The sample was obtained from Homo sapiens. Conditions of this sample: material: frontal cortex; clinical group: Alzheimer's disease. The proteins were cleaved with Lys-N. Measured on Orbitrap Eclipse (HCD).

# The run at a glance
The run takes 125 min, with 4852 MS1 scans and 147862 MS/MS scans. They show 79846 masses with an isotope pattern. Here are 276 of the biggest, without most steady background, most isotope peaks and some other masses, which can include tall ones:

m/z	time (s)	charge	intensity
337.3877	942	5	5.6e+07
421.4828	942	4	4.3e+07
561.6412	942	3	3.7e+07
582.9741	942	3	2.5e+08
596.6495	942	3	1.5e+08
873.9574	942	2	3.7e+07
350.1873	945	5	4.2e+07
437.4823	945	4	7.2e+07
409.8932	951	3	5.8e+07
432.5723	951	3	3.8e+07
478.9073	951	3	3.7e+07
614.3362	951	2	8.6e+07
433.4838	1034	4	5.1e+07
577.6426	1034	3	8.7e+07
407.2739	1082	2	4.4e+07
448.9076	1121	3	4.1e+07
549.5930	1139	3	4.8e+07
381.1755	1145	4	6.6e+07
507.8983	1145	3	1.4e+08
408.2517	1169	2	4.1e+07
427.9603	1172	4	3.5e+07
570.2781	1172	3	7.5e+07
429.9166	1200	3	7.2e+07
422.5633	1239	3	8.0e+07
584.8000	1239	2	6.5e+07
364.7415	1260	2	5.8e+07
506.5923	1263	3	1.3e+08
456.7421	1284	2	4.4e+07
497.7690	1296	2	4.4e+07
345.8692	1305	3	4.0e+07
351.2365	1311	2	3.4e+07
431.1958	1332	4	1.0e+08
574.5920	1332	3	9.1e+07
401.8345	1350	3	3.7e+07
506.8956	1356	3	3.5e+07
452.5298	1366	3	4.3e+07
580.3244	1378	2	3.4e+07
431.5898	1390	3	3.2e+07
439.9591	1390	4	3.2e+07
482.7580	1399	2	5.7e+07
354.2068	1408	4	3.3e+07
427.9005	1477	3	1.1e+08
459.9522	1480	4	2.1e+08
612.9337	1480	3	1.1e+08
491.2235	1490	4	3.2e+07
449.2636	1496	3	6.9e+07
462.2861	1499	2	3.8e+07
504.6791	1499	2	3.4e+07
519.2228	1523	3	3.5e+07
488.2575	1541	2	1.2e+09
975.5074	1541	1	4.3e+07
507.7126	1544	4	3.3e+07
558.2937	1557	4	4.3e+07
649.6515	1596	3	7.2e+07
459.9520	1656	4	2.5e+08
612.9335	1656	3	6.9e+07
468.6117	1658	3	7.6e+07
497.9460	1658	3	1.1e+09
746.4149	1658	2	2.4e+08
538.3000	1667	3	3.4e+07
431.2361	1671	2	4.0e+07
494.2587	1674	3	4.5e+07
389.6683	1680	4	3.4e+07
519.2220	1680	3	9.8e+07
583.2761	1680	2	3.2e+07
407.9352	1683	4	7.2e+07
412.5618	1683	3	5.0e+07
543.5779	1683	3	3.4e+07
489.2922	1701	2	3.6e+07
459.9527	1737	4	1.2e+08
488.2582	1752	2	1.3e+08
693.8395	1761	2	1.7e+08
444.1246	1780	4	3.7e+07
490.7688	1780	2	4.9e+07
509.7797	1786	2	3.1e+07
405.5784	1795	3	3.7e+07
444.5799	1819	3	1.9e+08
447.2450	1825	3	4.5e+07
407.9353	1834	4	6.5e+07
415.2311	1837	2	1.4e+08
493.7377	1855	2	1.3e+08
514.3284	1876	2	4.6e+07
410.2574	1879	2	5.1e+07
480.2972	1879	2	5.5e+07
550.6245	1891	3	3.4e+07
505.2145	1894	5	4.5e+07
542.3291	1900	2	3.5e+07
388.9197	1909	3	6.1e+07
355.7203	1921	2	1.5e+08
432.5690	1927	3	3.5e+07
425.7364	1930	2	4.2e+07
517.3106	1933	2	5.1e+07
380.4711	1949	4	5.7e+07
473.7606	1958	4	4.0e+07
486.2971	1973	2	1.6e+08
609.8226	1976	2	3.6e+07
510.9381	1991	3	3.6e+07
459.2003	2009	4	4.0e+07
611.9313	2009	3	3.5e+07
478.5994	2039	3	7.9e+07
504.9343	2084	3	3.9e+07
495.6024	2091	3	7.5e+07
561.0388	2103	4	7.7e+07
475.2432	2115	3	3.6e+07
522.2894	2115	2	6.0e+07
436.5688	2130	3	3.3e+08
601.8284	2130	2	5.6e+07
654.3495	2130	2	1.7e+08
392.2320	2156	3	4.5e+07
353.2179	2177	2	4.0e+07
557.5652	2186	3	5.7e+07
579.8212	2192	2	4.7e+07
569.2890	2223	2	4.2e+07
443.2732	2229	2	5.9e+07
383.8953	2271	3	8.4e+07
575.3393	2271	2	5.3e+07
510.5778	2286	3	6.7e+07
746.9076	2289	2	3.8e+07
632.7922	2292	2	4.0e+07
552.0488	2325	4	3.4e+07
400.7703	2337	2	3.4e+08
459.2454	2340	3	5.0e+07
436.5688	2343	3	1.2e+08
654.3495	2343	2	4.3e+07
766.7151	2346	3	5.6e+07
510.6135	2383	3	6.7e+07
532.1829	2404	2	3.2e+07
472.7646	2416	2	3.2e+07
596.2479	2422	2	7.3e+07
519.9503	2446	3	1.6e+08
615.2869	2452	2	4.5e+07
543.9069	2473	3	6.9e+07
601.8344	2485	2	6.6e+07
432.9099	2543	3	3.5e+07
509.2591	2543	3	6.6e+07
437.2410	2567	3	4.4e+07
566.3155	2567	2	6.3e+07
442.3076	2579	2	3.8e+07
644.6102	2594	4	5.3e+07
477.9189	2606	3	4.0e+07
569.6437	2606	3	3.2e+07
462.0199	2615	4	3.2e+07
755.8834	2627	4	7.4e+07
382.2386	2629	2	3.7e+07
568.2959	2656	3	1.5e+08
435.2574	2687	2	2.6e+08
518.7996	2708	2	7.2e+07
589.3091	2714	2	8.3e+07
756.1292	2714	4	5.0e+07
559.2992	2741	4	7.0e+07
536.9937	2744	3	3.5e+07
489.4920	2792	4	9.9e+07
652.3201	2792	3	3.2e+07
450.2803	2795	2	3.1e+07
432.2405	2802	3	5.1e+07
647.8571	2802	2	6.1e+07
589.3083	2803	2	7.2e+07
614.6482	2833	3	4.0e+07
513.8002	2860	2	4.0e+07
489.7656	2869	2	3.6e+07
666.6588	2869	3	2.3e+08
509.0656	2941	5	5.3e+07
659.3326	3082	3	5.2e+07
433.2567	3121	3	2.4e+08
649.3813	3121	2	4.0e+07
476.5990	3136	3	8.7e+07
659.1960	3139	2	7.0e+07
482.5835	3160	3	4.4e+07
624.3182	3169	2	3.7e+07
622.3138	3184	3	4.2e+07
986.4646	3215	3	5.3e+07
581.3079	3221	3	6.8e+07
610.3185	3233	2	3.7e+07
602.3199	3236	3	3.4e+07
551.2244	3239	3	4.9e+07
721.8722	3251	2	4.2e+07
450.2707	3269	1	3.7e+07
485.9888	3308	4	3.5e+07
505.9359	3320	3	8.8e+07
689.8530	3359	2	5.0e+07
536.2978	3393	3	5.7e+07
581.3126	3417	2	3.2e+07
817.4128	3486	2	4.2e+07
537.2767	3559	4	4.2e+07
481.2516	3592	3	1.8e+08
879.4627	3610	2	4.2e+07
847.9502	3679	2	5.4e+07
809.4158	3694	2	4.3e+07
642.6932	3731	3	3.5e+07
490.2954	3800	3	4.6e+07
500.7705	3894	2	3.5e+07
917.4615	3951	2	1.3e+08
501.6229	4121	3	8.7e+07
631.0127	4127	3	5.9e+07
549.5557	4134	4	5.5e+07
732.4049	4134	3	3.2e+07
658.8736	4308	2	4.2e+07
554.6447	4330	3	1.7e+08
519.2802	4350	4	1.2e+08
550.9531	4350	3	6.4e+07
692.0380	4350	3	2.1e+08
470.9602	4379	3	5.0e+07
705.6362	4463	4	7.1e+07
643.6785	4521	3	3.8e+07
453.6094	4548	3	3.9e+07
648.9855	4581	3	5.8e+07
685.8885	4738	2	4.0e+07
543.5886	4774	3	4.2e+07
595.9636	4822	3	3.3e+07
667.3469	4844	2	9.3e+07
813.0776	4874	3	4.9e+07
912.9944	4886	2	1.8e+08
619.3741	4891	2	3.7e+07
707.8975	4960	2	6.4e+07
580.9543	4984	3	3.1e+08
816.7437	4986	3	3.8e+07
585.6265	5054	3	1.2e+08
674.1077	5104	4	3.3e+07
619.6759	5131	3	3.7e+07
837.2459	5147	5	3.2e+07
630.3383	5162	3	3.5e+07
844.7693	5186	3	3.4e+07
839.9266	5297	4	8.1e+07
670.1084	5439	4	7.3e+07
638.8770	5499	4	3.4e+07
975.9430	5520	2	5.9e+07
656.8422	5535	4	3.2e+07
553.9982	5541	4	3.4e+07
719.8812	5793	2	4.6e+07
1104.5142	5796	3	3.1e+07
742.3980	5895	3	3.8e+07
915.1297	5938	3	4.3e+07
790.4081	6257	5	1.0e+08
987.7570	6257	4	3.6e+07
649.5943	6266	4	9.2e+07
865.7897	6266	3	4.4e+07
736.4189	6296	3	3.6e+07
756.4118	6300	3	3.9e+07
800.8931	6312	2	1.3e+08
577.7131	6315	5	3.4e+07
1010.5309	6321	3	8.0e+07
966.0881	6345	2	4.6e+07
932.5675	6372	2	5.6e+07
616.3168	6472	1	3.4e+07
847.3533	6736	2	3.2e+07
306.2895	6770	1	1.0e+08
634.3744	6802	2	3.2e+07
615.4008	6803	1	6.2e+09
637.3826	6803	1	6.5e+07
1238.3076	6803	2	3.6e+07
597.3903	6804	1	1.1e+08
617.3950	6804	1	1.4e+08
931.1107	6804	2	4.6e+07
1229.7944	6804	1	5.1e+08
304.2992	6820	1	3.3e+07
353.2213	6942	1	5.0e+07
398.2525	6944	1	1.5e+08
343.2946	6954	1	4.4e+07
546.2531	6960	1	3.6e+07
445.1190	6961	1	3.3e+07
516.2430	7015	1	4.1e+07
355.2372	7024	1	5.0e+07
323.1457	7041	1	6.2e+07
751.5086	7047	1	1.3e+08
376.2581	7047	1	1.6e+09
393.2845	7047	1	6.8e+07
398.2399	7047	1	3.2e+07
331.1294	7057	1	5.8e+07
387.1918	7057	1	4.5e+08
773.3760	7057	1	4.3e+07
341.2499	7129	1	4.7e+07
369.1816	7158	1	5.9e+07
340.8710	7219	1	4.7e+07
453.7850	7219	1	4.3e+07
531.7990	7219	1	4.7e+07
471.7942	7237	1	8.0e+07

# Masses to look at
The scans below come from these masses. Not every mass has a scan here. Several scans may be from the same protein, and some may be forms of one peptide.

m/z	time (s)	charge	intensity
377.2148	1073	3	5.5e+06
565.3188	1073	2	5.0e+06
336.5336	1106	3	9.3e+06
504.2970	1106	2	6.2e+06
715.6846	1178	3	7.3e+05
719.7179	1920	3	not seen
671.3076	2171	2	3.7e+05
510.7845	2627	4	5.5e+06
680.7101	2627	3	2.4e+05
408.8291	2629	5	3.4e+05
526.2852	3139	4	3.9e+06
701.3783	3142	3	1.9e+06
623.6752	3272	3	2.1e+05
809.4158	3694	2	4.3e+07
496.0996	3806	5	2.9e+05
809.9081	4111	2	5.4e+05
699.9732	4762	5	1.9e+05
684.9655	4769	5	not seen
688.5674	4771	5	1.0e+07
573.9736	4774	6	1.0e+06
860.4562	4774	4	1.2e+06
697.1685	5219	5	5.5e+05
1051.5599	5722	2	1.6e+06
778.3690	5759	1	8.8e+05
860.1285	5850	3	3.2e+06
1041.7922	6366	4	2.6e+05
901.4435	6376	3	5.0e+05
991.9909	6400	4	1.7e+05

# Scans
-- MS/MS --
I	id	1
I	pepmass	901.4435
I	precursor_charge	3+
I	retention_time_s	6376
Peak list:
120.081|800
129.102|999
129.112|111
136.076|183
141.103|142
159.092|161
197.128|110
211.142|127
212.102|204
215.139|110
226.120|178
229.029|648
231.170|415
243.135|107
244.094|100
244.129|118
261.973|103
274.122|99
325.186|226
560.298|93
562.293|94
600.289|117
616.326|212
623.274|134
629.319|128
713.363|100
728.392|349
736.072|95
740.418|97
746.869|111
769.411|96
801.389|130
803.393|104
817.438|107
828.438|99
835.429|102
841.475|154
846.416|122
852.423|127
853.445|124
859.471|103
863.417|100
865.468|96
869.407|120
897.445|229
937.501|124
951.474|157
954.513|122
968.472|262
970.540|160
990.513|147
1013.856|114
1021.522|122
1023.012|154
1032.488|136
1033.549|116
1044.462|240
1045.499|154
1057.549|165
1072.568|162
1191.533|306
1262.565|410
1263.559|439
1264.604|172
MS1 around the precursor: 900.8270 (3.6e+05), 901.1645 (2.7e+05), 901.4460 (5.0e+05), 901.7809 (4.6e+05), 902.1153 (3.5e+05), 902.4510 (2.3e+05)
Peak labels:
* 120.081 = F immonium
* 226.120 = b2-H2O
* 231.170 = y2
* 244.094 = internal EGG
* 244.129 = b2
* 325.186 = internal PNI
* 623.274 = b13-NH3++
* 629.319 = b6
* 1044.462 = b11
* 1191.533 = b12
* 1262.565 = b13
* 1263.559 = b13 iso1
Assignment: KDATNVGDEGGFAPNILENSEALELV
P(correct): 90%
Source protein: Gamma-enolase (ENO2, P09104)

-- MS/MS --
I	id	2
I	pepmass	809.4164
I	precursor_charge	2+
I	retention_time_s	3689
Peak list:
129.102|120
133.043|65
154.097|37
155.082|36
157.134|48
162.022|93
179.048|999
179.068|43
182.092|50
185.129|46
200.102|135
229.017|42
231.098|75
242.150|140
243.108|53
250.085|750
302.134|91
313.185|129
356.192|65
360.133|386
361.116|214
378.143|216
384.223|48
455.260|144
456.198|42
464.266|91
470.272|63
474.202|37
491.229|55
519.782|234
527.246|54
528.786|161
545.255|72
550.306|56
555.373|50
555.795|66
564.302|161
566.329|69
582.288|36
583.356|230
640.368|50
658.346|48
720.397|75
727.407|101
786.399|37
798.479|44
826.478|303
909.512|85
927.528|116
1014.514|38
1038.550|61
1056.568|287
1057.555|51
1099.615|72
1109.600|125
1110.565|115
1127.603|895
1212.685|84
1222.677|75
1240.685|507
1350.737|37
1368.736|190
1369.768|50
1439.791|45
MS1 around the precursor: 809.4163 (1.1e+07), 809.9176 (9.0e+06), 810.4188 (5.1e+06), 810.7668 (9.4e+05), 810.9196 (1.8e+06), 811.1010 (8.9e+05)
Peak labels:
* 133.043 = C(cam) immonium
* 157.134 = internal AI-CO
* 179.048 = y1
* 185.129 = internal AI
* 200.102 = internal QA
* 231.098 = internal TE
* 242.150 = internal QI
* 243.108 = internal NQ
* 250.085 = y2
* 302.134 = internal TEA
* 313.185 = internal AIQ
* 356.192 = internal NQI
* 360.133 = y3-H2O
* 361.116 = y3-NH3
* 378.143 = y3
* 384.223 = internal AIQA
* 455.260 = b9-H2O++
* 464.266 = b9++
* 470.272 = b4
* 474.202 = y4-NH3
* 491.229 = y4
* 519.782 = b10-H2O++
* 528.786 = b10++
* 555.795 = b11-NH3++
* 564.302 = b11++
* 566.329 = b5-NH3
* 583.356 = b5
* 720.397 = b14++
* 727.407 = b7
* 798.479 = a8
* 826.478 = b8
* 909.512 = b9-H2O
* 927.528 = b9
* 1038.550 = b10-H2O
* 1056.568 = b10
* 1099.615 = a11
* 1109.600 = b11-H2O
* 1110.565 = b11-NH3
* 1127.603 = b11
* 1212.685 = a12
* 1222.677 = b12-H2O
* 1240.685 = b12
* 1350.737 = b13-H2O
* 1368.736 = b13
* 1439.791 = b14
Assignment: KVNQIGSVTEAIQAC[+57.0215]
P(correct): 99%
Source protein: Gamma-enolase (ENO2, P09104)

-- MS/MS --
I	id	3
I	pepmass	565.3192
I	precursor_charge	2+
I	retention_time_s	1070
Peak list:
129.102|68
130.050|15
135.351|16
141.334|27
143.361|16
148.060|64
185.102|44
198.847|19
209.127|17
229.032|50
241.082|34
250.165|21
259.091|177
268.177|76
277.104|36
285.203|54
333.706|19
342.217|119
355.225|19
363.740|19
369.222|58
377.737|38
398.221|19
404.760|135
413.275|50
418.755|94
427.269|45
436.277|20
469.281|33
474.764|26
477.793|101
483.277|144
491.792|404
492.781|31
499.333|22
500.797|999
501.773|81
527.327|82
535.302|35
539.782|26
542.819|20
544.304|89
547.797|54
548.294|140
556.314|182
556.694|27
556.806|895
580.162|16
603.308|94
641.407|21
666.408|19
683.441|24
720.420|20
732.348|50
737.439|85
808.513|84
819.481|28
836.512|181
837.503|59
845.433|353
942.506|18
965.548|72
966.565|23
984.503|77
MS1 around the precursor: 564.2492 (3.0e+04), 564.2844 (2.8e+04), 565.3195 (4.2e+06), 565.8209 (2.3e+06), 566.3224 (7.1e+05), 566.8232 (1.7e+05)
Peak labels:
* 130.050 = y1-H2O
* 148.060 = y1
* 259.091 = y2-H2O
* 268.177 = b2-NH3
* 277.104 = y2
* 285.203 = b2
* 333.706 = b5-NH3++
* 342.217 = b5++
* 369.222 = b6-NH3++
* 377.737 = b6++
* 418.755 = b7-NH3++
* 427.269 = b7++
* 483.277 = b8-NH3++
* 491.792 = b8++
* 499.333 = a4
* 527.327 = b4
* 556.314 = precursor-H2O++
* 556.806 = precursor-NH3++
* 603.308 = y5
* 666.408 = b5-NH3
* 732.348 = y6
* 737.439 = b6-NH3
* 836.512 = b7-NH3
* 845.433 = y7
* 965.548 = b8-NH3
* 984.503 = y8-NH3
Assignment: KRIERAVEE
P(correct): 99%
Source protein: Gamma-enolase (ENO2, P09104)

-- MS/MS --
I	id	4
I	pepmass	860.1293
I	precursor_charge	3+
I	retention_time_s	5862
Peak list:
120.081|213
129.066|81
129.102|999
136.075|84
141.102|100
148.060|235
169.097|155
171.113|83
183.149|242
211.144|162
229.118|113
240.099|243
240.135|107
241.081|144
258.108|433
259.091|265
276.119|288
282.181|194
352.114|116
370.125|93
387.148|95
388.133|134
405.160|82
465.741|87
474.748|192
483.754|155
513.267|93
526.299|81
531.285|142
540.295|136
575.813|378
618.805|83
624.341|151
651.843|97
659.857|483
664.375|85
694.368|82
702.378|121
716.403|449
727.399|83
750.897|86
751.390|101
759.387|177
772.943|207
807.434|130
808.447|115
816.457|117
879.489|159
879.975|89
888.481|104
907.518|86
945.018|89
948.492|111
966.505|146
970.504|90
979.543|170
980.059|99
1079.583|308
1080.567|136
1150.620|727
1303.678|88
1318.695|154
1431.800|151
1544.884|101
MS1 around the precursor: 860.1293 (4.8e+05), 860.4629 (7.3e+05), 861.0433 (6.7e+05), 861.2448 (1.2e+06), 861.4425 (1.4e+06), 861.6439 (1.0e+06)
Peak labels:
* 141.102 = b3-H2O++
* 148.060 = y1
* 169.097 = internal AP
* 171.113 = internal AV
* 229.118 = internal VE
* 240.135 = internal APA
* 258.108 = y2-H2O
* 259.091 = y2-NH3
* 276.119 = y2
* 282.181 = b3-NH3
* 387.148 = y3-H2O
* 388.133 = y3-NH3
* 405.160 = y3
* 474.748 = b9-H2O++
* 483.754 = b9++
* 531.285 = b10-H2O++
* 540.295 = b10++
* 575.813 = b11++
* 624.341 = b12++
* 659.857 = b13++
* 664.375 = b6
* 716.403 = b14++
* 772.943 = b15++
* 816.457 = b16++
* 879.489 = b18-H2O++
* 879.975 = b18-NH3++
* 888.481 = b18++
* 945.018 = b19++
* 948.492 = b9-H2O
* 966.505 = b9
* 979.543 = b20-H2O++
* 1079.583 = b10
* 1150.620 = b11
* 1318.695 = b13
* 1431.800 = b14
* 1544.884 = b15
Assignment: KAVDHINSTIAPALISSGLSVVEQE
P(correct): 99%
Source protein: Gamma-enolase (ENO2, P09104)

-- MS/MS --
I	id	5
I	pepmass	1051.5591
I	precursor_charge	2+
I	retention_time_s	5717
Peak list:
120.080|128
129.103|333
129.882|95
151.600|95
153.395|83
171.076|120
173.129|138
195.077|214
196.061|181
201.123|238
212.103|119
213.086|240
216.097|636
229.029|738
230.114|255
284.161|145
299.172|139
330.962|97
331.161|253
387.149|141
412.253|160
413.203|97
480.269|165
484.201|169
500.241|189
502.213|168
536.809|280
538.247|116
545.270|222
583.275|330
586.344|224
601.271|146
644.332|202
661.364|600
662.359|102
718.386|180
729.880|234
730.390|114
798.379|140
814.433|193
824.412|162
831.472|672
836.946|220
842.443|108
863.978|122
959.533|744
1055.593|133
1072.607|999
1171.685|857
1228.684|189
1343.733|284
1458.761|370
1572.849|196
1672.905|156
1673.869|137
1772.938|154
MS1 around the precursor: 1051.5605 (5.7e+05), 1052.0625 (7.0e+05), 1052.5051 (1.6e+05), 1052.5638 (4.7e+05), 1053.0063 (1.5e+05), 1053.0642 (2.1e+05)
Peak labels:
* 120.080 = F immonium
* 173.129 = internal TV-CO
* 201.123 = internal TV
* 212.103 = y2-H2O
* 213.086 = y2-NH3
* 216.097 = internal TN
* 230.114 = y2
* 299.172 = internal GIQ
* 331.161 = y3
* 387.149 = internal VGDD
* 412.253 = internal GIQI
* 413.203 = y4-NH3
* 536.809 = b10++
* 545.270 = b5-NH3
* 586.344 = b11++
* 644.332 = b6-NH3
* 661.364 = b6
* 718.386 = b7
* 729.880 = b14++
* 814.433 = b8-NH3
* 831.472 = b8
* 836.946 = b16++
* 959.533 = b9
* 1055.593 = b10-NH3
* 1072.607 = b10
* 1171.685 = b11
* 1228.684 = b12
* 1343.733 = b13
* 1458.761 = b14
* 1672.905 = b16
Assignment: KFTANVGIQIVGDDLTVTNP
P(correct): 99%
Source protein: Gamma-enolase (ENO2, P09104)

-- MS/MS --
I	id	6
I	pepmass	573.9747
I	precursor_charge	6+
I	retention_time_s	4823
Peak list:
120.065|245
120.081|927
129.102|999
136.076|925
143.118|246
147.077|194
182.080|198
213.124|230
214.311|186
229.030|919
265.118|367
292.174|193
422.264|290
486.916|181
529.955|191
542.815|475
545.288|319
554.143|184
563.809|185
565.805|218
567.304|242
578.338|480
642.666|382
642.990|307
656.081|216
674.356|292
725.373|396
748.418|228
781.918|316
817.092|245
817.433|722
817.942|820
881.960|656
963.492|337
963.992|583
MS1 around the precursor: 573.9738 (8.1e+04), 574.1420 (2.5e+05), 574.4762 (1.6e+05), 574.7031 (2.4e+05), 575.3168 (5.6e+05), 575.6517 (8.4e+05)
Peak labels:
* 120.081 = F immonium
* 136.076 = Y immonium
* 422.264 = b8++
* 542.815 = b11++
* 545.288 = y14+++
* 578.338 = b12++
* 642.666 = y16+++
* 725.373 = y12++
* 748.418 = b16-H2O++
* 781.918 = y13++
* 817.433 = y14++
* 817.942 = y14++ iso1
* 881.960 = y15++
* 963.492 = y16++
* 963.992 = y16++ iso1
Assignment: KGLFRAAVPSGASTGIYEALELRDGDKQRYLG
P(correct): 90%
Source protein: Gamma-enolase (ENO2, P09104)

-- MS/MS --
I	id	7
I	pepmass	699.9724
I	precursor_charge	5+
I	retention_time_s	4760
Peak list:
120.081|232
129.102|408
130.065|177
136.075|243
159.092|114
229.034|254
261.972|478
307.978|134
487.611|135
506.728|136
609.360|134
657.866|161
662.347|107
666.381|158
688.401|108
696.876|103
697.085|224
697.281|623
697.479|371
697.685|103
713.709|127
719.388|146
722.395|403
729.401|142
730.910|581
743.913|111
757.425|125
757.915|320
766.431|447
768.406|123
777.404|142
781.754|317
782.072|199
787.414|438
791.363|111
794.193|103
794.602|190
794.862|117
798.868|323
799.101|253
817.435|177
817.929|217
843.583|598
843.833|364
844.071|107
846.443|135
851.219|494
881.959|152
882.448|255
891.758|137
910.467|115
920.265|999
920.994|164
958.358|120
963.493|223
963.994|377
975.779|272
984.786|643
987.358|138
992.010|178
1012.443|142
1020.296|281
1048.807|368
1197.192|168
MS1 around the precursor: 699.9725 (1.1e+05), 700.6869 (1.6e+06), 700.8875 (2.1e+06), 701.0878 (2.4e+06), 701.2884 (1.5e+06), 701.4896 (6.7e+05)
Peak labels: none made
Assignment: unassigned

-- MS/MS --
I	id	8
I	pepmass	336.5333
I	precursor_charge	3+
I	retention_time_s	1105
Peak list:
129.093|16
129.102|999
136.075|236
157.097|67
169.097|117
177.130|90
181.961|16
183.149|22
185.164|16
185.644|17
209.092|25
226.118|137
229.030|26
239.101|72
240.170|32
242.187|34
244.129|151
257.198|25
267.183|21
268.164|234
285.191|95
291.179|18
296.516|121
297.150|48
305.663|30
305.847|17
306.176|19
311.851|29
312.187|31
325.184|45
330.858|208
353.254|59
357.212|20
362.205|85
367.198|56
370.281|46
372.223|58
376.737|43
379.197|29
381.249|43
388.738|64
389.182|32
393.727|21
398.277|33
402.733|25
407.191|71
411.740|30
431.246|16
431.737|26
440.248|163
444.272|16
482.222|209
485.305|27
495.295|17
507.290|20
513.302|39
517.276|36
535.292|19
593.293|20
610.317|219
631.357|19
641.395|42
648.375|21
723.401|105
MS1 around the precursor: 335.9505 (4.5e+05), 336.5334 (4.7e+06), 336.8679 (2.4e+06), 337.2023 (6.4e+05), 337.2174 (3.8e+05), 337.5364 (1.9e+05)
Peak labels:
* 129.102 = internal GV-CO
* 136.075 = Y immonium
* 157.097 = internal GV
* 169.097 = b2-NH3
* 239.101 = y2
* 242.187 = internal IK
* 244.129 = internal KD
* 257.198 = a3
* 267.183 = b3-H2O
* 268.164 = b3-NH3
* 285.191 = b3
* 297.150 = y5-NH3++
* 305.663 = y5++
* 330.858 = precursor-NH3+++
* 357.212 = internal IKD
* 362.205 = y6++
* 367.198 = y3
* 370.281 = a4
* 372.223 = internal KDK
* 376.737 = b7-NH3++
* 381.249 = b4-NH3
* 398.277 = b4
* 402.733 = y7-H2O++
* 407.191 = internal DKY
* 411.740 = y7++
* 431.246 = y8-H2O++
* 431.737 = y8-NH3++
* 440.248 = y8++
* 482.222 = y4
* 485.305 = internal IKDK
* 593.293 = y5-NH3
* 610.317 = y5
* 641.395 = b6
* 723.401 = y6
Assignment: KGVIKDKYG
P(correct): 99%
Source protein: Gamma-enolase (ENO2, P09104)

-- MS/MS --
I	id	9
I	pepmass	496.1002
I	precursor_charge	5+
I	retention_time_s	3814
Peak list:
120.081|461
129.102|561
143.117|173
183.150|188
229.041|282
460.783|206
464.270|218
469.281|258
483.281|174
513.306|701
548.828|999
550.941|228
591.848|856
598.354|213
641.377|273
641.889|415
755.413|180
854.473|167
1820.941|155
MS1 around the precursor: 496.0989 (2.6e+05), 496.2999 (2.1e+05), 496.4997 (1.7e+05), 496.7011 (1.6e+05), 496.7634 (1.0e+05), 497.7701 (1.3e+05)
Peak labels:
* 464.270 = b9++
* 513.306 = y10++
* 548.828 = y11++
* 591.848 = b12++
* 598.354 = y12++
* 641.377 = b13++
Assignment: KVISSANRAVVGVVAGGGRIDKPIL
P(correct): 60%
Competing matches: anything else (40%)
Source protein: Large ribosomal subunit protein uL2 (RPL8, P62917), if the peptide is right

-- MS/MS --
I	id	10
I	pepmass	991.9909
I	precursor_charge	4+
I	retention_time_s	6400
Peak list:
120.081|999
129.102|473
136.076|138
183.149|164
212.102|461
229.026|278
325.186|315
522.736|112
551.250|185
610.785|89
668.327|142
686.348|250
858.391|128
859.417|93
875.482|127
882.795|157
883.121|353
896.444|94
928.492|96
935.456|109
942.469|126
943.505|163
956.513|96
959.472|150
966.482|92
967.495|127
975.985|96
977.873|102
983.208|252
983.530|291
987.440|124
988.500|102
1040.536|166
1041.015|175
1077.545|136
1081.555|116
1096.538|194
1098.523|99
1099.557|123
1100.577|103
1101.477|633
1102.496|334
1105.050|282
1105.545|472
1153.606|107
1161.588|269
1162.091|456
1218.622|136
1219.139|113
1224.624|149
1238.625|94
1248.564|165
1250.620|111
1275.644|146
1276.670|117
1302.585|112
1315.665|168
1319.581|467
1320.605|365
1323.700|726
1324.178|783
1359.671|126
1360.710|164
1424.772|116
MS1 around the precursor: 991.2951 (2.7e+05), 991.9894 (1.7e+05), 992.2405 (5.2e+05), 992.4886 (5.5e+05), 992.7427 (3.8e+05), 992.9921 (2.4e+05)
Peak labels:
* 120.081 = F immonium
* 136.076 = Y immonium
* 325.186 = internal PNI
* 522.736 = b10++
* 551.250 = b11++
* 668.327 = y6
* 686.348 = b6
* 858.391 = b8
* 875.482 = y16++
* 882.795 = y24+++
* 896.444 = y8
* 967.495 = y9
* 987.440 = b9
* 1040.536 = y19++
* 1096.538 = y20-NH3++
* 1101.477 = b11
* 1105.050 = y20++
* 1105.545 = y20++ iso1
* 1161.588 = y21++
* 1162.091 = y21++ iso1
* 1224.624 = y11
* 1248.564 = b12
* 1302.585 = b13-NH3
* 1319.581 = b13
* 1323.700 = y12
Assignment: KD[+57.0215]ATNVGDEGGFAPNILENSEALELVKEAIDKAGYTE
P(correct): 20%
Competing matches: KDATNVGD[+57.0215]EGGFAPNILENSEALELVKEAIDKAGYTE (5%); anything else (75%)
Localization is not certain.
Source protein: Gamma-enolase (ENO2, P09104), if the peptide is right

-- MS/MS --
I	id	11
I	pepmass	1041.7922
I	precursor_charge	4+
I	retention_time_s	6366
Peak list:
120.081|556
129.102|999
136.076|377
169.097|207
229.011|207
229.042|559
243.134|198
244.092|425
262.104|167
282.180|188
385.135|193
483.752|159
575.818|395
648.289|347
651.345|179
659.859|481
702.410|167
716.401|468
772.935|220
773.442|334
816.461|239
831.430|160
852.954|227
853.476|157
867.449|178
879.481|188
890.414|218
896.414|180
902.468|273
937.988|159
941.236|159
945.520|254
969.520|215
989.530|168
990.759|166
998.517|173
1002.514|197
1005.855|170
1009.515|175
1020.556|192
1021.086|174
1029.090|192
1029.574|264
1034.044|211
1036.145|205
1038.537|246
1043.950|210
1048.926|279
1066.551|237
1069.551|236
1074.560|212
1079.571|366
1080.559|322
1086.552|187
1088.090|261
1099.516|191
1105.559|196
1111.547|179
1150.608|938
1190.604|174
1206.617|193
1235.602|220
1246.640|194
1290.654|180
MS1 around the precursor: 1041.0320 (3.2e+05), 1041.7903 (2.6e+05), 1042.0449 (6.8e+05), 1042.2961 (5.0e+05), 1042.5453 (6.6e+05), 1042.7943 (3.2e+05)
Against scan 4, this peptide measures about 1585.77 Da heavier. Recurring here: that scan's b9++, b10, b11, b11++, b13++, b14++, b15++ and b16++.
Peak labels:
* 244.092 = y2-H2O
* 262.104 = y2
* 282.180 = b3-NH3
* 483.752 = b9++
* 575.818 = b11++
* 648.289 = y6
* 651.345 = b13-NH3++
* 659.859 = b13++
* 716.401 = b14++
* 772.935 = b15++
* 773.442 = b15++ iso1
* 816.461 = b16++
* 879.481 = b18-H2O++
* 890.414 = y8
* 1029.090 = b21-H2O++
* 1029.574 = b21-NH3++
* 1079.571 = b10
* 1150.608 = b11
Assignment: KAVDHINSTIAPALISSGLSVVEQEKLDNLMLELDGTEN
P(correct): 90%
Source protein: Gamma-enolase (ENO2, P09104)

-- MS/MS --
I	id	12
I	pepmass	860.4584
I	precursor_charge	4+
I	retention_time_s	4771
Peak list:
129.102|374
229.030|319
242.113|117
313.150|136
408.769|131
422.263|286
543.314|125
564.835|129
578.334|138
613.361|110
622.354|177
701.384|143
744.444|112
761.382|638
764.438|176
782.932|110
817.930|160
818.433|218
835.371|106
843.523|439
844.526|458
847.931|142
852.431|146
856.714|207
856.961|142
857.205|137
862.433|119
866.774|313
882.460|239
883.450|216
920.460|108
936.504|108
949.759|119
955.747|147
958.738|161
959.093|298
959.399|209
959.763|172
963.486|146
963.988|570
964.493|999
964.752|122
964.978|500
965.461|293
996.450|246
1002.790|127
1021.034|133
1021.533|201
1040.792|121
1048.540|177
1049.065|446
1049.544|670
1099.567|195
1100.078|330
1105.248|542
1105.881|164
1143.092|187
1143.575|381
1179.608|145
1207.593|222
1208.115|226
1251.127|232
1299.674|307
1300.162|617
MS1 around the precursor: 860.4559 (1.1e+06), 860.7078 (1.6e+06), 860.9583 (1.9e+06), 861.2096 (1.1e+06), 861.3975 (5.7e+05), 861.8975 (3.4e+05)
Same neutral mass as scan 6, in a different charge state. The peaks in common include that scan's b8++, b12++ and y16++.
Peak labels:
* 422.263 = b8++
* 578.334 = b12++
* 744.444 = b7
* 764.438 = y6
* 843.523 = b8
* 844.526 = b8 iso1
* 862.433 = y7-NH3
* 963.486 = y16++
* 1048.540 = y18++
Assignment: KGLFRAAVPSGASTGIYEALELRDGDKQRYLG
P(correct): 60%
Competing matches: anything else (40%)
Source protein: Gamma-enolase (ENO2, P09104), if the peptide is right

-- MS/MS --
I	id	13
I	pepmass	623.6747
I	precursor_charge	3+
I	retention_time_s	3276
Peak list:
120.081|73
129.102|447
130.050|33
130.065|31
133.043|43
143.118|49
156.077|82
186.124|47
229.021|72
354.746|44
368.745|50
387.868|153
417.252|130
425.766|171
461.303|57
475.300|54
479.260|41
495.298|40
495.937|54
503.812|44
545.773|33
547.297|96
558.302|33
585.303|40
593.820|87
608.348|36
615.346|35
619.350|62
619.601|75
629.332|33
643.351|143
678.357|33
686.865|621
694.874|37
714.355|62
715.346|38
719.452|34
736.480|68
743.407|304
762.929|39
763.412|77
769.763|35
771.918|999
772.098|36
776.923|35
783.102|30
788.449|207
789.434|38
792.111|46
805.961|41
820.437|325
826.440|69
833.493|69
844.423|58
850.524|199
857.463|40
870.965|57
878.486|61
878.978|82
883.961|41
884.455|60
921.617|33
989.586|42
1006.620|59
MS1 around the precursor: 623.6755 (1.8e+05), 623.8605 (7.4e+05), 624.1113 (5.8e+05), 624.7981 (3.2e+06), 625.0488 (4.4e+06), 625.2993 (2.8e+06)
Peak labels:
* 479.260 = y9-NH3++
* 547.297 = y17+++
* 558.302 = y11-NH3++
* 694.874 = y14++
* 743.407 = y15++
* 763.412 = y16-NH3++
* 771.918 = y16++
* 788.449 = b16++
* 820.437 = y17++
* 870.965 = y18++
Assignment: KTPGPGAQSALRALARSGM
P(correct): 90%
Source protein: Small ribosomal subunit protein uS11 (RPS14, P62263)

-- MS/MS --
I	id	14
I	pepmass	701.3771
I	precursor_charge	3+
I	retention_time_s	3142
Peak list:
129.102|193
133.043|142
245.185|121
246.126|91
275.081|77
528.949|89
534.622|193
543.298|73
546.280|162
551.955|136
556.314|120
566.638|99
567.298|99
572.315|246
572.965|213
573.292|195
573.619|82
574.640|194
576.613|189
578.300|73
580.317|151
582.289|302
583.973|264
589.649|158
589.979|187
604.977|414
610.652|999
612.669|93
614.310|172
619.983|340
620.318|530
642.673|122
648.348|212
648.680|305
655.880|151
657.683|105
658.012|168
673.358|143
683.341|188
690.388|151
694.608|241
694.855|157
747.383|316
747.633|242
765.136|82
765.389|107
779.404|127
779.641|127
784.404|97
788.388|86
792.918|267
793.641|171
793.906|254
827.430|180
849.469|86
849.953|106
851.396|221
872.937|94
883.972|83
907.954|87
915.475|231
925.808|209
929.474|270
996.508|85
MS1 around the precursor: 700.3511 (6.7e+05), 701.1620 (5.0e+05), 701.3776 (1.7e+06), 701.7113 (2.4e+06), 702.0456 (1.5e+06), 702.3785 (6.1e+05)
Peak labels:
* 133.043 = C(cam) immonium
* 245.185 = y2
* 556.314 = b9++
* 655.880 = b11++
* 779.404 = y13-H2O++
* 784.404 = b13-NH3++
* 792.918 = b13++
* 872.937 = b14++
* 929.474 = b15++
Assignment: KRIERAVEEKAC[+57.0215]NC[+57.0215]LLL
P(correct): 90%
Source protein: Gamma-enolase (ENO2, P09104)

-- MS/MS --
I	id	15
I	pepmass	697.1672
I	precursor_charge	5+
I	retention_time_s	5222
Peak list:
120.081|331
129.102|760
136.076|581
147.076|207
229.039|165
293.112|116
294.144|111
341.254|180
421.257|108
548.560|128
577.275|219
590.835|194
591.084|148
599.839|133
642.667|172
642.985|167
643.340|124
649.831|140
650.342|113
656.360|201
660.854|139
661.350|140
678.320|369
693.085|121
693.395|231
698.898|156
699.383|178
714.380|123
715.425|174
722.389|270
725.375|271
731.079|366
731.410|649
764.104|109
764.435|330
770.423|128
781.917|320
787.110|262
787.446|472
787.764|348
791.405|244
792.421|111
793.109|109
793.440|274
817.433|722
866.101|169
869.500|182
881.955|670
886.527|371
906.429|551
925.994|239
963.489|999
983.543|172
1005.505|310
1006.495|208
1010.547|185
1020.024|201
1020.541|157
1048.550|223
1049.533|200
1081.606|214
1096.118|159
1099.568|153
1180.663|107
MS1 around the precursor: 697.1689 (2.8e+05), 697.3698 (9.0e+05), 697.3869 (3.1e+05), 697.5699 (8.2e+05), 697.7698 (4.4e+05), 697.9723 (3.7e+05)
Peak labels: none made
Assignment: unknown

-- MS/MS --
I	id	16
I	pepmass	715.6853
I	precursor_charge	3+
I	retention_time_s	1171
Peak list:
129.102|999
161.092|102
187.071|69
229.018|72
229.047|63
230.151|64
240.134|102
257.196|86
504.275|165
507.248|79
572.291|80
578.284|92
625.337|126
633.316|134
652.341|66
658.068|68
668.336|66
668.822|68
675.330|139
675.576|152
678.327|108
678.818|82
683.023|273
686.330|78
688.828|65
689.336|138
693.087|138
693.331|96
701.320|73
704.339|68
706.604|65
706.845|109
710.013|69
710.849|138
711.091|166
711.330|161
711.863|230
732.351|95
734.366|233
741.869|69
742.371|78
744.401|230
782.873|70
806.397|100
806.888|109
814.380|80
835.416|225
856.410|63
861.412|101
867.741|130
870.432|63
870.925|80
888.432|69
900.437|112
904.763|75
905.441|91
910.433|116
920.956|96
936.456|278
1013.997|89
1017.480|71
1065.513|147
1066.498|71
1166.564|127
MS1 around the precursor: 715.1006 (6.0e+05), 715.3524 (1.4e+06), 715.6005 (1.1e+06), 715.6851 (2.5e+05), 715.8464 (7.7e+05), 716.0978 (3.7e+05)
Peak labels:
* 686.330 = y11++
* 688.828 = b11++
* 689.336 = b11++ iso1
* 1013.997 = b16++
Assignment: KFDKDHDVMLFLKMYDP with an M+3 precursor
P(correct): 55%
Competing matches: anything else (45%)
Source protein: Ubiquitin carboxyl-terminal hydrolase 7 (USP7, Q93009), if the peptide is right

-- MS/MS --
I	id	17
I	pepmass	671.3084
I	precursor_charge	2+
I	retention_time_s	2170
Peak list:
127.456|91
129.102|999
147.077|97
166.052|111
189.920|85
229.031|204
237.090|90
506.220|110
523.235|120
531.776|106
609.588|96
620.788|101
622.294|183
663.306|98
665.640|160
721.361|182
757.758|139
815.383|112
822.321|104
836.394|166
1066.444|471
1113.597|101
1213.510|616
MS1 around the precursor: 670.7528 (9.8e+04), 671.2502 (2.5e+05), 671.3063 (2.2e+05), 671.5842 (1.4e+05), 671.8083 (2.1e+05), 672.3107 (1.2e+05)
Peak labels:
* 506.220 = b4
* 523.235 = y4
* 622.294 = y5
* 721.361 = y6
* 836.394 = y7
* 1066.444 = y9
* 1213.510 = y10
Assignment: KFDDDVVSRC[+57.0215]T
P(correct): 99%
Source protein: Ubiquitin carboxyl-terminal hydrolase 7 (USP7, Q93009)

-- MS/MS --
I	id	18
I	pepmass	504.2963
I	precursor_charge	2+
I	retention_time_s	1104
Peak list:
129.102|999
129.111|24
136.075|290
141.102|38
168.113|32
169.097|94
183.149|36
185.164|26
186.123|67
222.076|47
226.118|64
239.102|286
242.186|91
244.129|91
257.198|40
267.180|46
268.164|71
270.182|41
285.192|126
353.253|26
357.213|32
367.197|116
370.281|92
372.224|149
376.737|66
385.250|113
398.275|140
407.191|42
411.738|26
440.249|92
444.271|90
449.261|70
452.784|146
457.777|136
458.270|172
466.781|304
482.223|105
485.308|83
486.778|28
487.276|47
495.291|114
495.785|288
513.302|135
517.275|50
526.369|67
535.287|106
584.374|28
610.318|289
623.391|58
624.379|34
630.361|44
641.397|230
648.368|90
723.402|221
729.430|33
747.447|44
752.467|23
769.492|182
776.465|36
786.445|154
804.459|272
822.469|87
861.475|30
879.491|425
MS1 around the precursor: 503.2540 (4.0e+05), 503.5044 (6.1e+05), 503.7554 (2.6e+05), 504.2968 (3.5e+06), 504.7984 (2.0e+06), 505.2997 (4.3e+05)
Same neutral mass as scan 8, in a different charge state and at about the same time. Recurring here: scan 8's b6, y2, y3, y4, y5, y6, y7++ and y8++.
Peak labels:
* 136.075 = Y immonium
* 168.113 = b2-H2O
* 169.097 = b2-NH3
* 186.123 = b2
* 239.102 = y2
* 242.186 = internal IK
* 244.129 = internal KD
* 257.198 = a3
* 267.180 = b3-H2O
* 268.164 = b3-NH3
* 270.182 = internal GVI
* 285.192 = b3
* 357.213 = internal IKD
* 367.197 = y3
* 370.281 = a4
* 372.224 = internal KDK
* 376.737 = b7-NH3++
* 385.250 = b7++
* 398.275 = b4
* 407.191 = internal DKY
* 411.738 = y7++
* 440.249 = y8++
* 457.777 = b8-H2O++
* 458.270 = b8-NH3++
* 466.781 = b8++
* 482.223 = y4
* 485.308 = internal IKDK
* 495.291 = precursor-H2O++
* 495.785 = precursor-NH3++
* 526.369 = b5
* 535.287 = internal KDKY
* 610.318 = y5
* 623.391 = b6-H2O
* 641.397 = b6
* 723.402 = y6
* 752.467 = b7-NH3
* 769.492 = b7
* 804.459 = y7-H2O
* 822.469 = y7
* 861.475 = y8-H2O
* 879.491 = y8
Assignment: KGVIKDKYG
P(correct): 99%
Source protein: Gamma-enolase (ENO2, P09104)

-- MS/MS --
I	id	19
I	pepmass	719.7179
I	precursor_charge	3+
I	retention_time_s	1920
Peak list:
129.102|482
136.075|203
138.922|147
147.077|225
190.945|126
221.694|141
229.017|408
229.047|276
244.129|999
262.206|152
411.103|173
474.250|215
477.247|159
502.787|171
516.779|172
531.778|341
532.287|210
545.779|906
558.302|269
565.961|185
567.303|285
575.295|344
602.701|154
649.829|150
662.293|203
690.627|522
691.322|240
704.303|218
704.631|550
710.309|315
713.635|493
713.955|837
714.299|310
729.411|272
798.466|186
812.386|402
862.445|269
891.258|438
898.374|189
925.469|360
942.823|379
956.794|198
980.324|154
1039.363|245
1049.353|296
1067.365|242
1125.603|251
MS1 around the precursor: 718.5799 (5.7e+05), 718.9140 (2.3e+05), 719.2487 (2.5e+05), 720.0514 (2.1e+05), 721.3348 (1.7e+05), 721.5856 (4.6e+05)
Peak labels:
* 129.102 = y1-H2O
* 136.075 = Y immonium
* 474.250 = y4
* 516.779 = b10++
* 558.302 = b11-H2O++
* 567.303 = b11++
* 798.466 = b8
* 812.386 = y7
* 925.469 = y8
* 1125.603 = y10
Assignment: KLARASGNYATVISHNPETK
P(correct): 90%
Source protein: Large ribosomal subunit protein uL2 (RPL8, P62917)

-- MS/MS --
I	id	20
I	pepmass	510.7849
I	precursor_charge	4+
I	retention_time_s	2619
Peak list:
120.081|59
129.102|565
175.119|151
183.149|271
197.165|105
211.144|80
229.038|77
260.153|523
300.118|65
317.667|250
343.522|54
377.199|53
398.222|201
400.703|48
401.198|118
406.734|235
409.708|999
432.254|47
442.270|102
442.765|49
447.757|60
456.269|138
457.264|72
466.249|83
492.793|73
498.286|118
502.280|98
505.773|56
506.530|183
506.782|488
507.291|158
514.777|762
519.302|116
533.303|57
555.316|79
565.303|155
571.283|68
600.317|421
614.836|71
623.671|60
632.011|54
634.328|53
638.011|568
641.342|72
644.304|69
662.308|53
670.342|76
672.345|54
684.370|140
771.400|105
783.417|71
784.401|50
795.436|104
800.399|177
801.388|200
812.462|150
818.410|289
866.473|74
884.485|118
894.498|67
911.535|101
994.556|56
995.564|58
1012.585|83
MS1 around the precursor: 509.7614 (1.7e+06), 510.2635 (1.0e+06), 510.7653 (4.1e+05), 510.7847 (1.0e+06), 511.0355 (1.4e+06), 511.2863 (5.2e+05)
Peak labels:
* 175.119 = y1
* 183.149 = internal PI-CO
* 211.144 = internal PI
* 260.153 = y4++
* 300.118 = internal PSD
* 317.667 = y5++
* 343.522 = y9+++
* 377.199 = y10+++
* 398.222 = b7-NH3++
* 400.703 = y7-H2O++
* 401.198 = y7-NH3++
* 406.734 = b7++
* 409.708 = y7++
* 447.757 = b8-NH3++
* 456.269 = b8++
* 466.249 = y8++
* 505.773 = y9-H2O++
* 506.530 = precursor-NH3++++
* 514.777 = y9++
* 519.302 = y4
* 555.316 = b10++
* 565.303 = y10++
* 600.317 = y16+++
* 614.836 = y11++
* 634.328 = y5
* 638.011 = y17+++
* 672.345 = y12++
* 784.401 = y14-H2O++
* 795.436 = b7-NH3
* 800.399 = y7-H2O
* 801.388 = y7-NH3
* 812.462 = b7
* 818.410 = y7
* 894.498 = b8-NH3
* 911.535 = b8
* 994.556 = b9-H2O
* 995.564 = b9-H2O iso1
* 1012.585 = b9
Assignment: KIGRIEDVTPIPSDSTRR
P(correct): 99%
Source protein: Small ribosomal subunit protein uS11 (RPS14, P62263)

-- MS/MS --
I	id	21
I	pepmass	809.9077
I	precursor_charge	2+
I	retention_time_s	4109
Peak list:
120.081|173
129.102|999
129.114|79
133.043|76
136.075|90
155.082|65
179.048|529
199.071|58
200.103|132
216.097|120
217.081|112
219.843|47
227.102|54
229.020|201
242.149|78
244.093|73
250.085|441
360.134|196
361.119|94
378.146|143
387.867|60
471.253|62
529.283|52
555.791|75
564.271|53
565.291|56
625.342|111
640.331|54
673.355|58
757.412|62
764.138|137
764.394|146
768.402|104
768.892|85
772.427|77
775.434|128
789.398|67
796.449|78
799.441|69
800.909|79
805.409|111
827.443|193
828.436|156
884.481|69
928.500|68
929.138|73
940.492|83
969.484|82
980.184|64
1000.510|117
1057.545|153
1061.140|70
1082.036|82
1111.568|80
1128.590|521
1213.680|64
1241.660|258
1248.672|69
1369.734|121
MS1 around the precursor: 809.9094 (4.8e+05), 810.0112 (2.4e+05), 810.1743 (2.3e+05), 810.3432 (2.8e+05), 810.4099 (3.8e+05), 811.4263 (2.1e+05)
Relative to scan 2, the neutral mass is about 0.98 Da heavier. Recurring here: that scan's y1, y2 and y3. Moved by the same mass, divided by the ion's charge: scan 2's b4 to 471.253, b9 to 928.500, b10 to 1057.545, b10++ to 529.283, b11 to 1128.590.
Peak labels:
* 133.043 = C(cam) immonium
* 179.048 = y1
* 250.085 = y2
* 360.134 = y3-H2O
* 361.119 = y3-NH3
* 378.146 = y3
* 471.253 = b4
* 529.283 = b10++
* 555.791 = b11-H2O++
* 800.909 = precursor-H2O++
* 928.500 = b9
* 1057.545 = b10
* 1111.568 = b11-NH3
* 1128.590 = b11
* 1213.680 = a12
* 1241.660 = b12
* 1369.734 = b13
Assignment: KVN[+0.9840]QIGSVTEAIQAC[+57.0215]
P(correct): 75%
Competing matches: KVNQ[+0.9840]IGSVTEAIQAC[+57.0215] (25%)
Localization is not certain.
Source protein: Gamma-enolase (ENO2, P09104)

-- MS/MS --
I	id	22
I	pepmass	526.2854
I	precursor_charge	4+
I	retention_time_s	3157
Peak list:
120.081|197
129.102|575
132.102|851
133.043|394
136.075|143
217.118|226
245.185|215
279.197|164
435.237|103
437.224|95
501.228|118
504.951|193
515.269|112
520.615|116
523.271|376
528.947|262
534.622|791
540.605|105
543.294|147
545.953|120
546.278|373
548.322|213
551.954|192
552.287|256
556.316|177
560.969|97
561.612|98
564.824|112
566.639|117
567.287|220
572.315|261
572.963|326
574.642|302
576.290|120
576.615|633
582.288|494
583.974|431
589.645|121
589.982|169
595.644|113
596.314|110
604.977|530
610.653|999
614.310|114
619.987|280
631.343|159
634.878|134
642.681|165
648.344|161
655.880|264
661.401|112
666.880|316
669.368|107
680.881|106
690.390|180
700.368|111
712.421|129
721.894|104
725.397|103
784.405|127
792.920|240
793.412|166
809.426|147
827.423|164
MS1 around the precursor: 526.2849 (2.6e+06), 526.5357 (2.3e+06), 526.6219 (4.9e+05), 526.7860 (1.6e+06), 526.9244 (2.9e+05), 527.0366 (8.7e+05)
Same neutral mass as scan 14, at another charge and at about the same time. Recurring here: scan 14's b9++, b11++, b13++ and y2.
Peak labels:
* 132.102 = y1
* 133.043 = C(cam) immonium
* 245.185 = y2
* 528.947 = b13+++
* 556.316 = b9++
* 582.288 = b14+++
* 619.987 = b15+++
* 655.880 = b11++
* 784.405 = b13-NH3++
* 792.920 = b13++
Assignment: KRIERAVEEKAC[+57.0215]NC[+57.0215]LLL
P(correct): 90%
Source protein: Gamma-enolase (ENO2, P09104)

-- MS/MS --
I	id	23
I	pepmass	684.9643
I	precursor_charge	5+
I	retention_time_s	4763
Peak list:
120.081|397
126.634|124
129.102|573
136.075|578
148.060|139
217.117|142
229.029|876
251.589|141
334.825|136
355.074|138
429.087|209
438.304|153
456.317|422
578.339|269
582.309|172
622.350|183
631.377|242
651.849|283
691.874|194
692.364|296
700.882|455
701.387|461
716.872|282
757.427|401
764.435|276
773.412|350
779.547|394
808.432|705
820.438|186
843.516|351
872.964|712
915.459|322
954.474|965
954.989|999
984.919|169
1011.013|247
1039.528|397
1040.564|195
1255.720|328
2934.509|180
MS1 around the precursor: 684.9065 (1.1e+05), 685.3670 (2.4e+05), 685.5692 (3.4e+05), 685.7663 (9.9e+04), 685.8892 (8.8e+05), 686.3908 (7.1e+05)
Peak labels:
* 120.081 = F immonium
* 136.075 = Y immonium
* 578.339 = b12++
* 582.309 = y15+++
* 651.849 = y11++
* 691.874 = b15-H2O++
* 692.364 = b15-NH3++
* 700.882 = b15++
* 701.387 = b15++ iso1
* 757.427 = b16++
* 764.435 = y6
* 808.432 = y14++
* 843.516 = b8
* 872.964 = y15++
* 954.474 = y16++
* 1011.013 = y17++
* 1039.528 = y18++
Assignment: KGLFRAAVPSGASTGIYEALELRD[-18.0106]GDKQRYLG
P(correct): 15%
Competing matches: KGLFRAAVPSGASTGIYEALELRDGD[-18.0106]KQRYLG (15%); KGLFRAAVPSGASTGIYEALE[-18.0106]LRDGDKQRYLG (5%); anything else (65%)
Localization is not certain.
Source protein: Gamma-enolase (ENO2, P09104), if the peptide is right

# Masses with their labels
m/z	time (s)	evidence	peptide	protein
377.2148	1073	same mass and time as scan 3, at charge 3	KRIERAVEE	ENO2
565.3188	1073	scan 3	KRIERAVEE	ENO2
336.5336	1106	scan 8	KGVIKDKYG	ENO2
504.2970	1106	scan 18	KGVIKDKYG	ENO2
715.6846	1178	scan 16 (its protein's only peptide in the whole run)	KFDKDHDVMLFLKMYDP with an M+3 precursor (uncertain)	USP7, if the peptide is right (rests on one peptide)
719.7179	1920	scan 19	KLARASGNYATVISHNPETK	RPL8
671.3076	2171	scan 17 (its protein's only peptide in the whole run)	KFDDDVVSRC[+57.0215]T	USP7 (rests on one peptide)
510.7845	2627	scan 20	KIGRIEDVTPIPSDSTRR	RPS14
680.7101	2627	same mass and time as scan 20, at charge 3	KIGRIEDVTPIPSDSTRR	RPS14
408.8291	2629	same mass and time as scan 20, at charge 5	KIGRIEDVTPIPSDSTRR	RPS14
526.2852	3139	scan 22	KRIERAVEEKAC[+57.0215]NC[+57.0215]LLL	ENO2
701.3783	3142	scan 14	KRIERAVEEKAC[+57.0215]NC[+57.0215]LLL	ENO2
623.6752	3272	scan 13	KTPGPGAQSALRALARSGM	RPS14
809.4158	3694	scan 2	KVNQIGSVTEAIQAC[+57.0215]	ENO2
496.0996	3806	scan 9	KVISSANRAVVGVVAGGGRIDKPIL (uncertain)	RPL8, if the peptide is right
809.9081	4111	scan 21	KVN[+0.9840]QIGSVTEAIQAC[+57.0215] (site uncertain)	ENO2
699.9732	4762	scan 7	no label	-
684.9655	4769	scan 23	KGLFRAAVPSGASTGIYEALELRD[-18.0106]GDKQRYLG (only a guess)	ENO2, if the peptide is right
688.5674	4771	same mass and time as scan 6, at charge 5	KGLFRAAVPSGASTGIYEALELRDGDKQRYLG	ENO2
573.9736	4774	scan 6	KGLFRAAVPSGASTGIYEALELRDGDKQRYLG	ENO2
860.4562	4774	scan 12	KGLFRAAVPSGASTGIYEALELRDGDKQRYLG (uncertain)	ENO2, if the peptide is right
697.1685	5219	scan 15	no label	-
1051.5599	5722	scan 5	KFTANVGIQIVGDDLTVTNP	ENO2
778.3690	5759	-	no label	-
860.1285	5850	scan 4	KAVDHINSTIAPALISSGLSVVEQE	ENO2
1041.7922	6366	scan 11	KAVDHINSTIAPALISSGLSVVEQEKLDNLMLELDGTEN	ENO2
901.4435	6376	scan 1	KDATNVGDEGGFAPNILENSEALELV	ENO2
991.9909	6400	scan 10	KD[+57.0215]ATNVGDEGGFAPNILENSEALELVKEAIDKAGYTE (only a guess)	ENO2, if the peptide is right

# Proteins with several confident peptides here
- Scans 1, 2, 3, 4, 5, 6, 8, 11, 14, 18, 21 and 22: 9 peptides of Gamma-enolase (ENO2, P09104). These scans cover residues 28-59, 64-102, 193-227 and 306-357 of its 434 residues. Scans 10, 12 and 23 may belong here too.
- Scans 13 and 20: 2 peptides of Small ribosomal subunit protein uS11 (RPS14, P62263). These scans cover residues 106-142 of its 151 residues.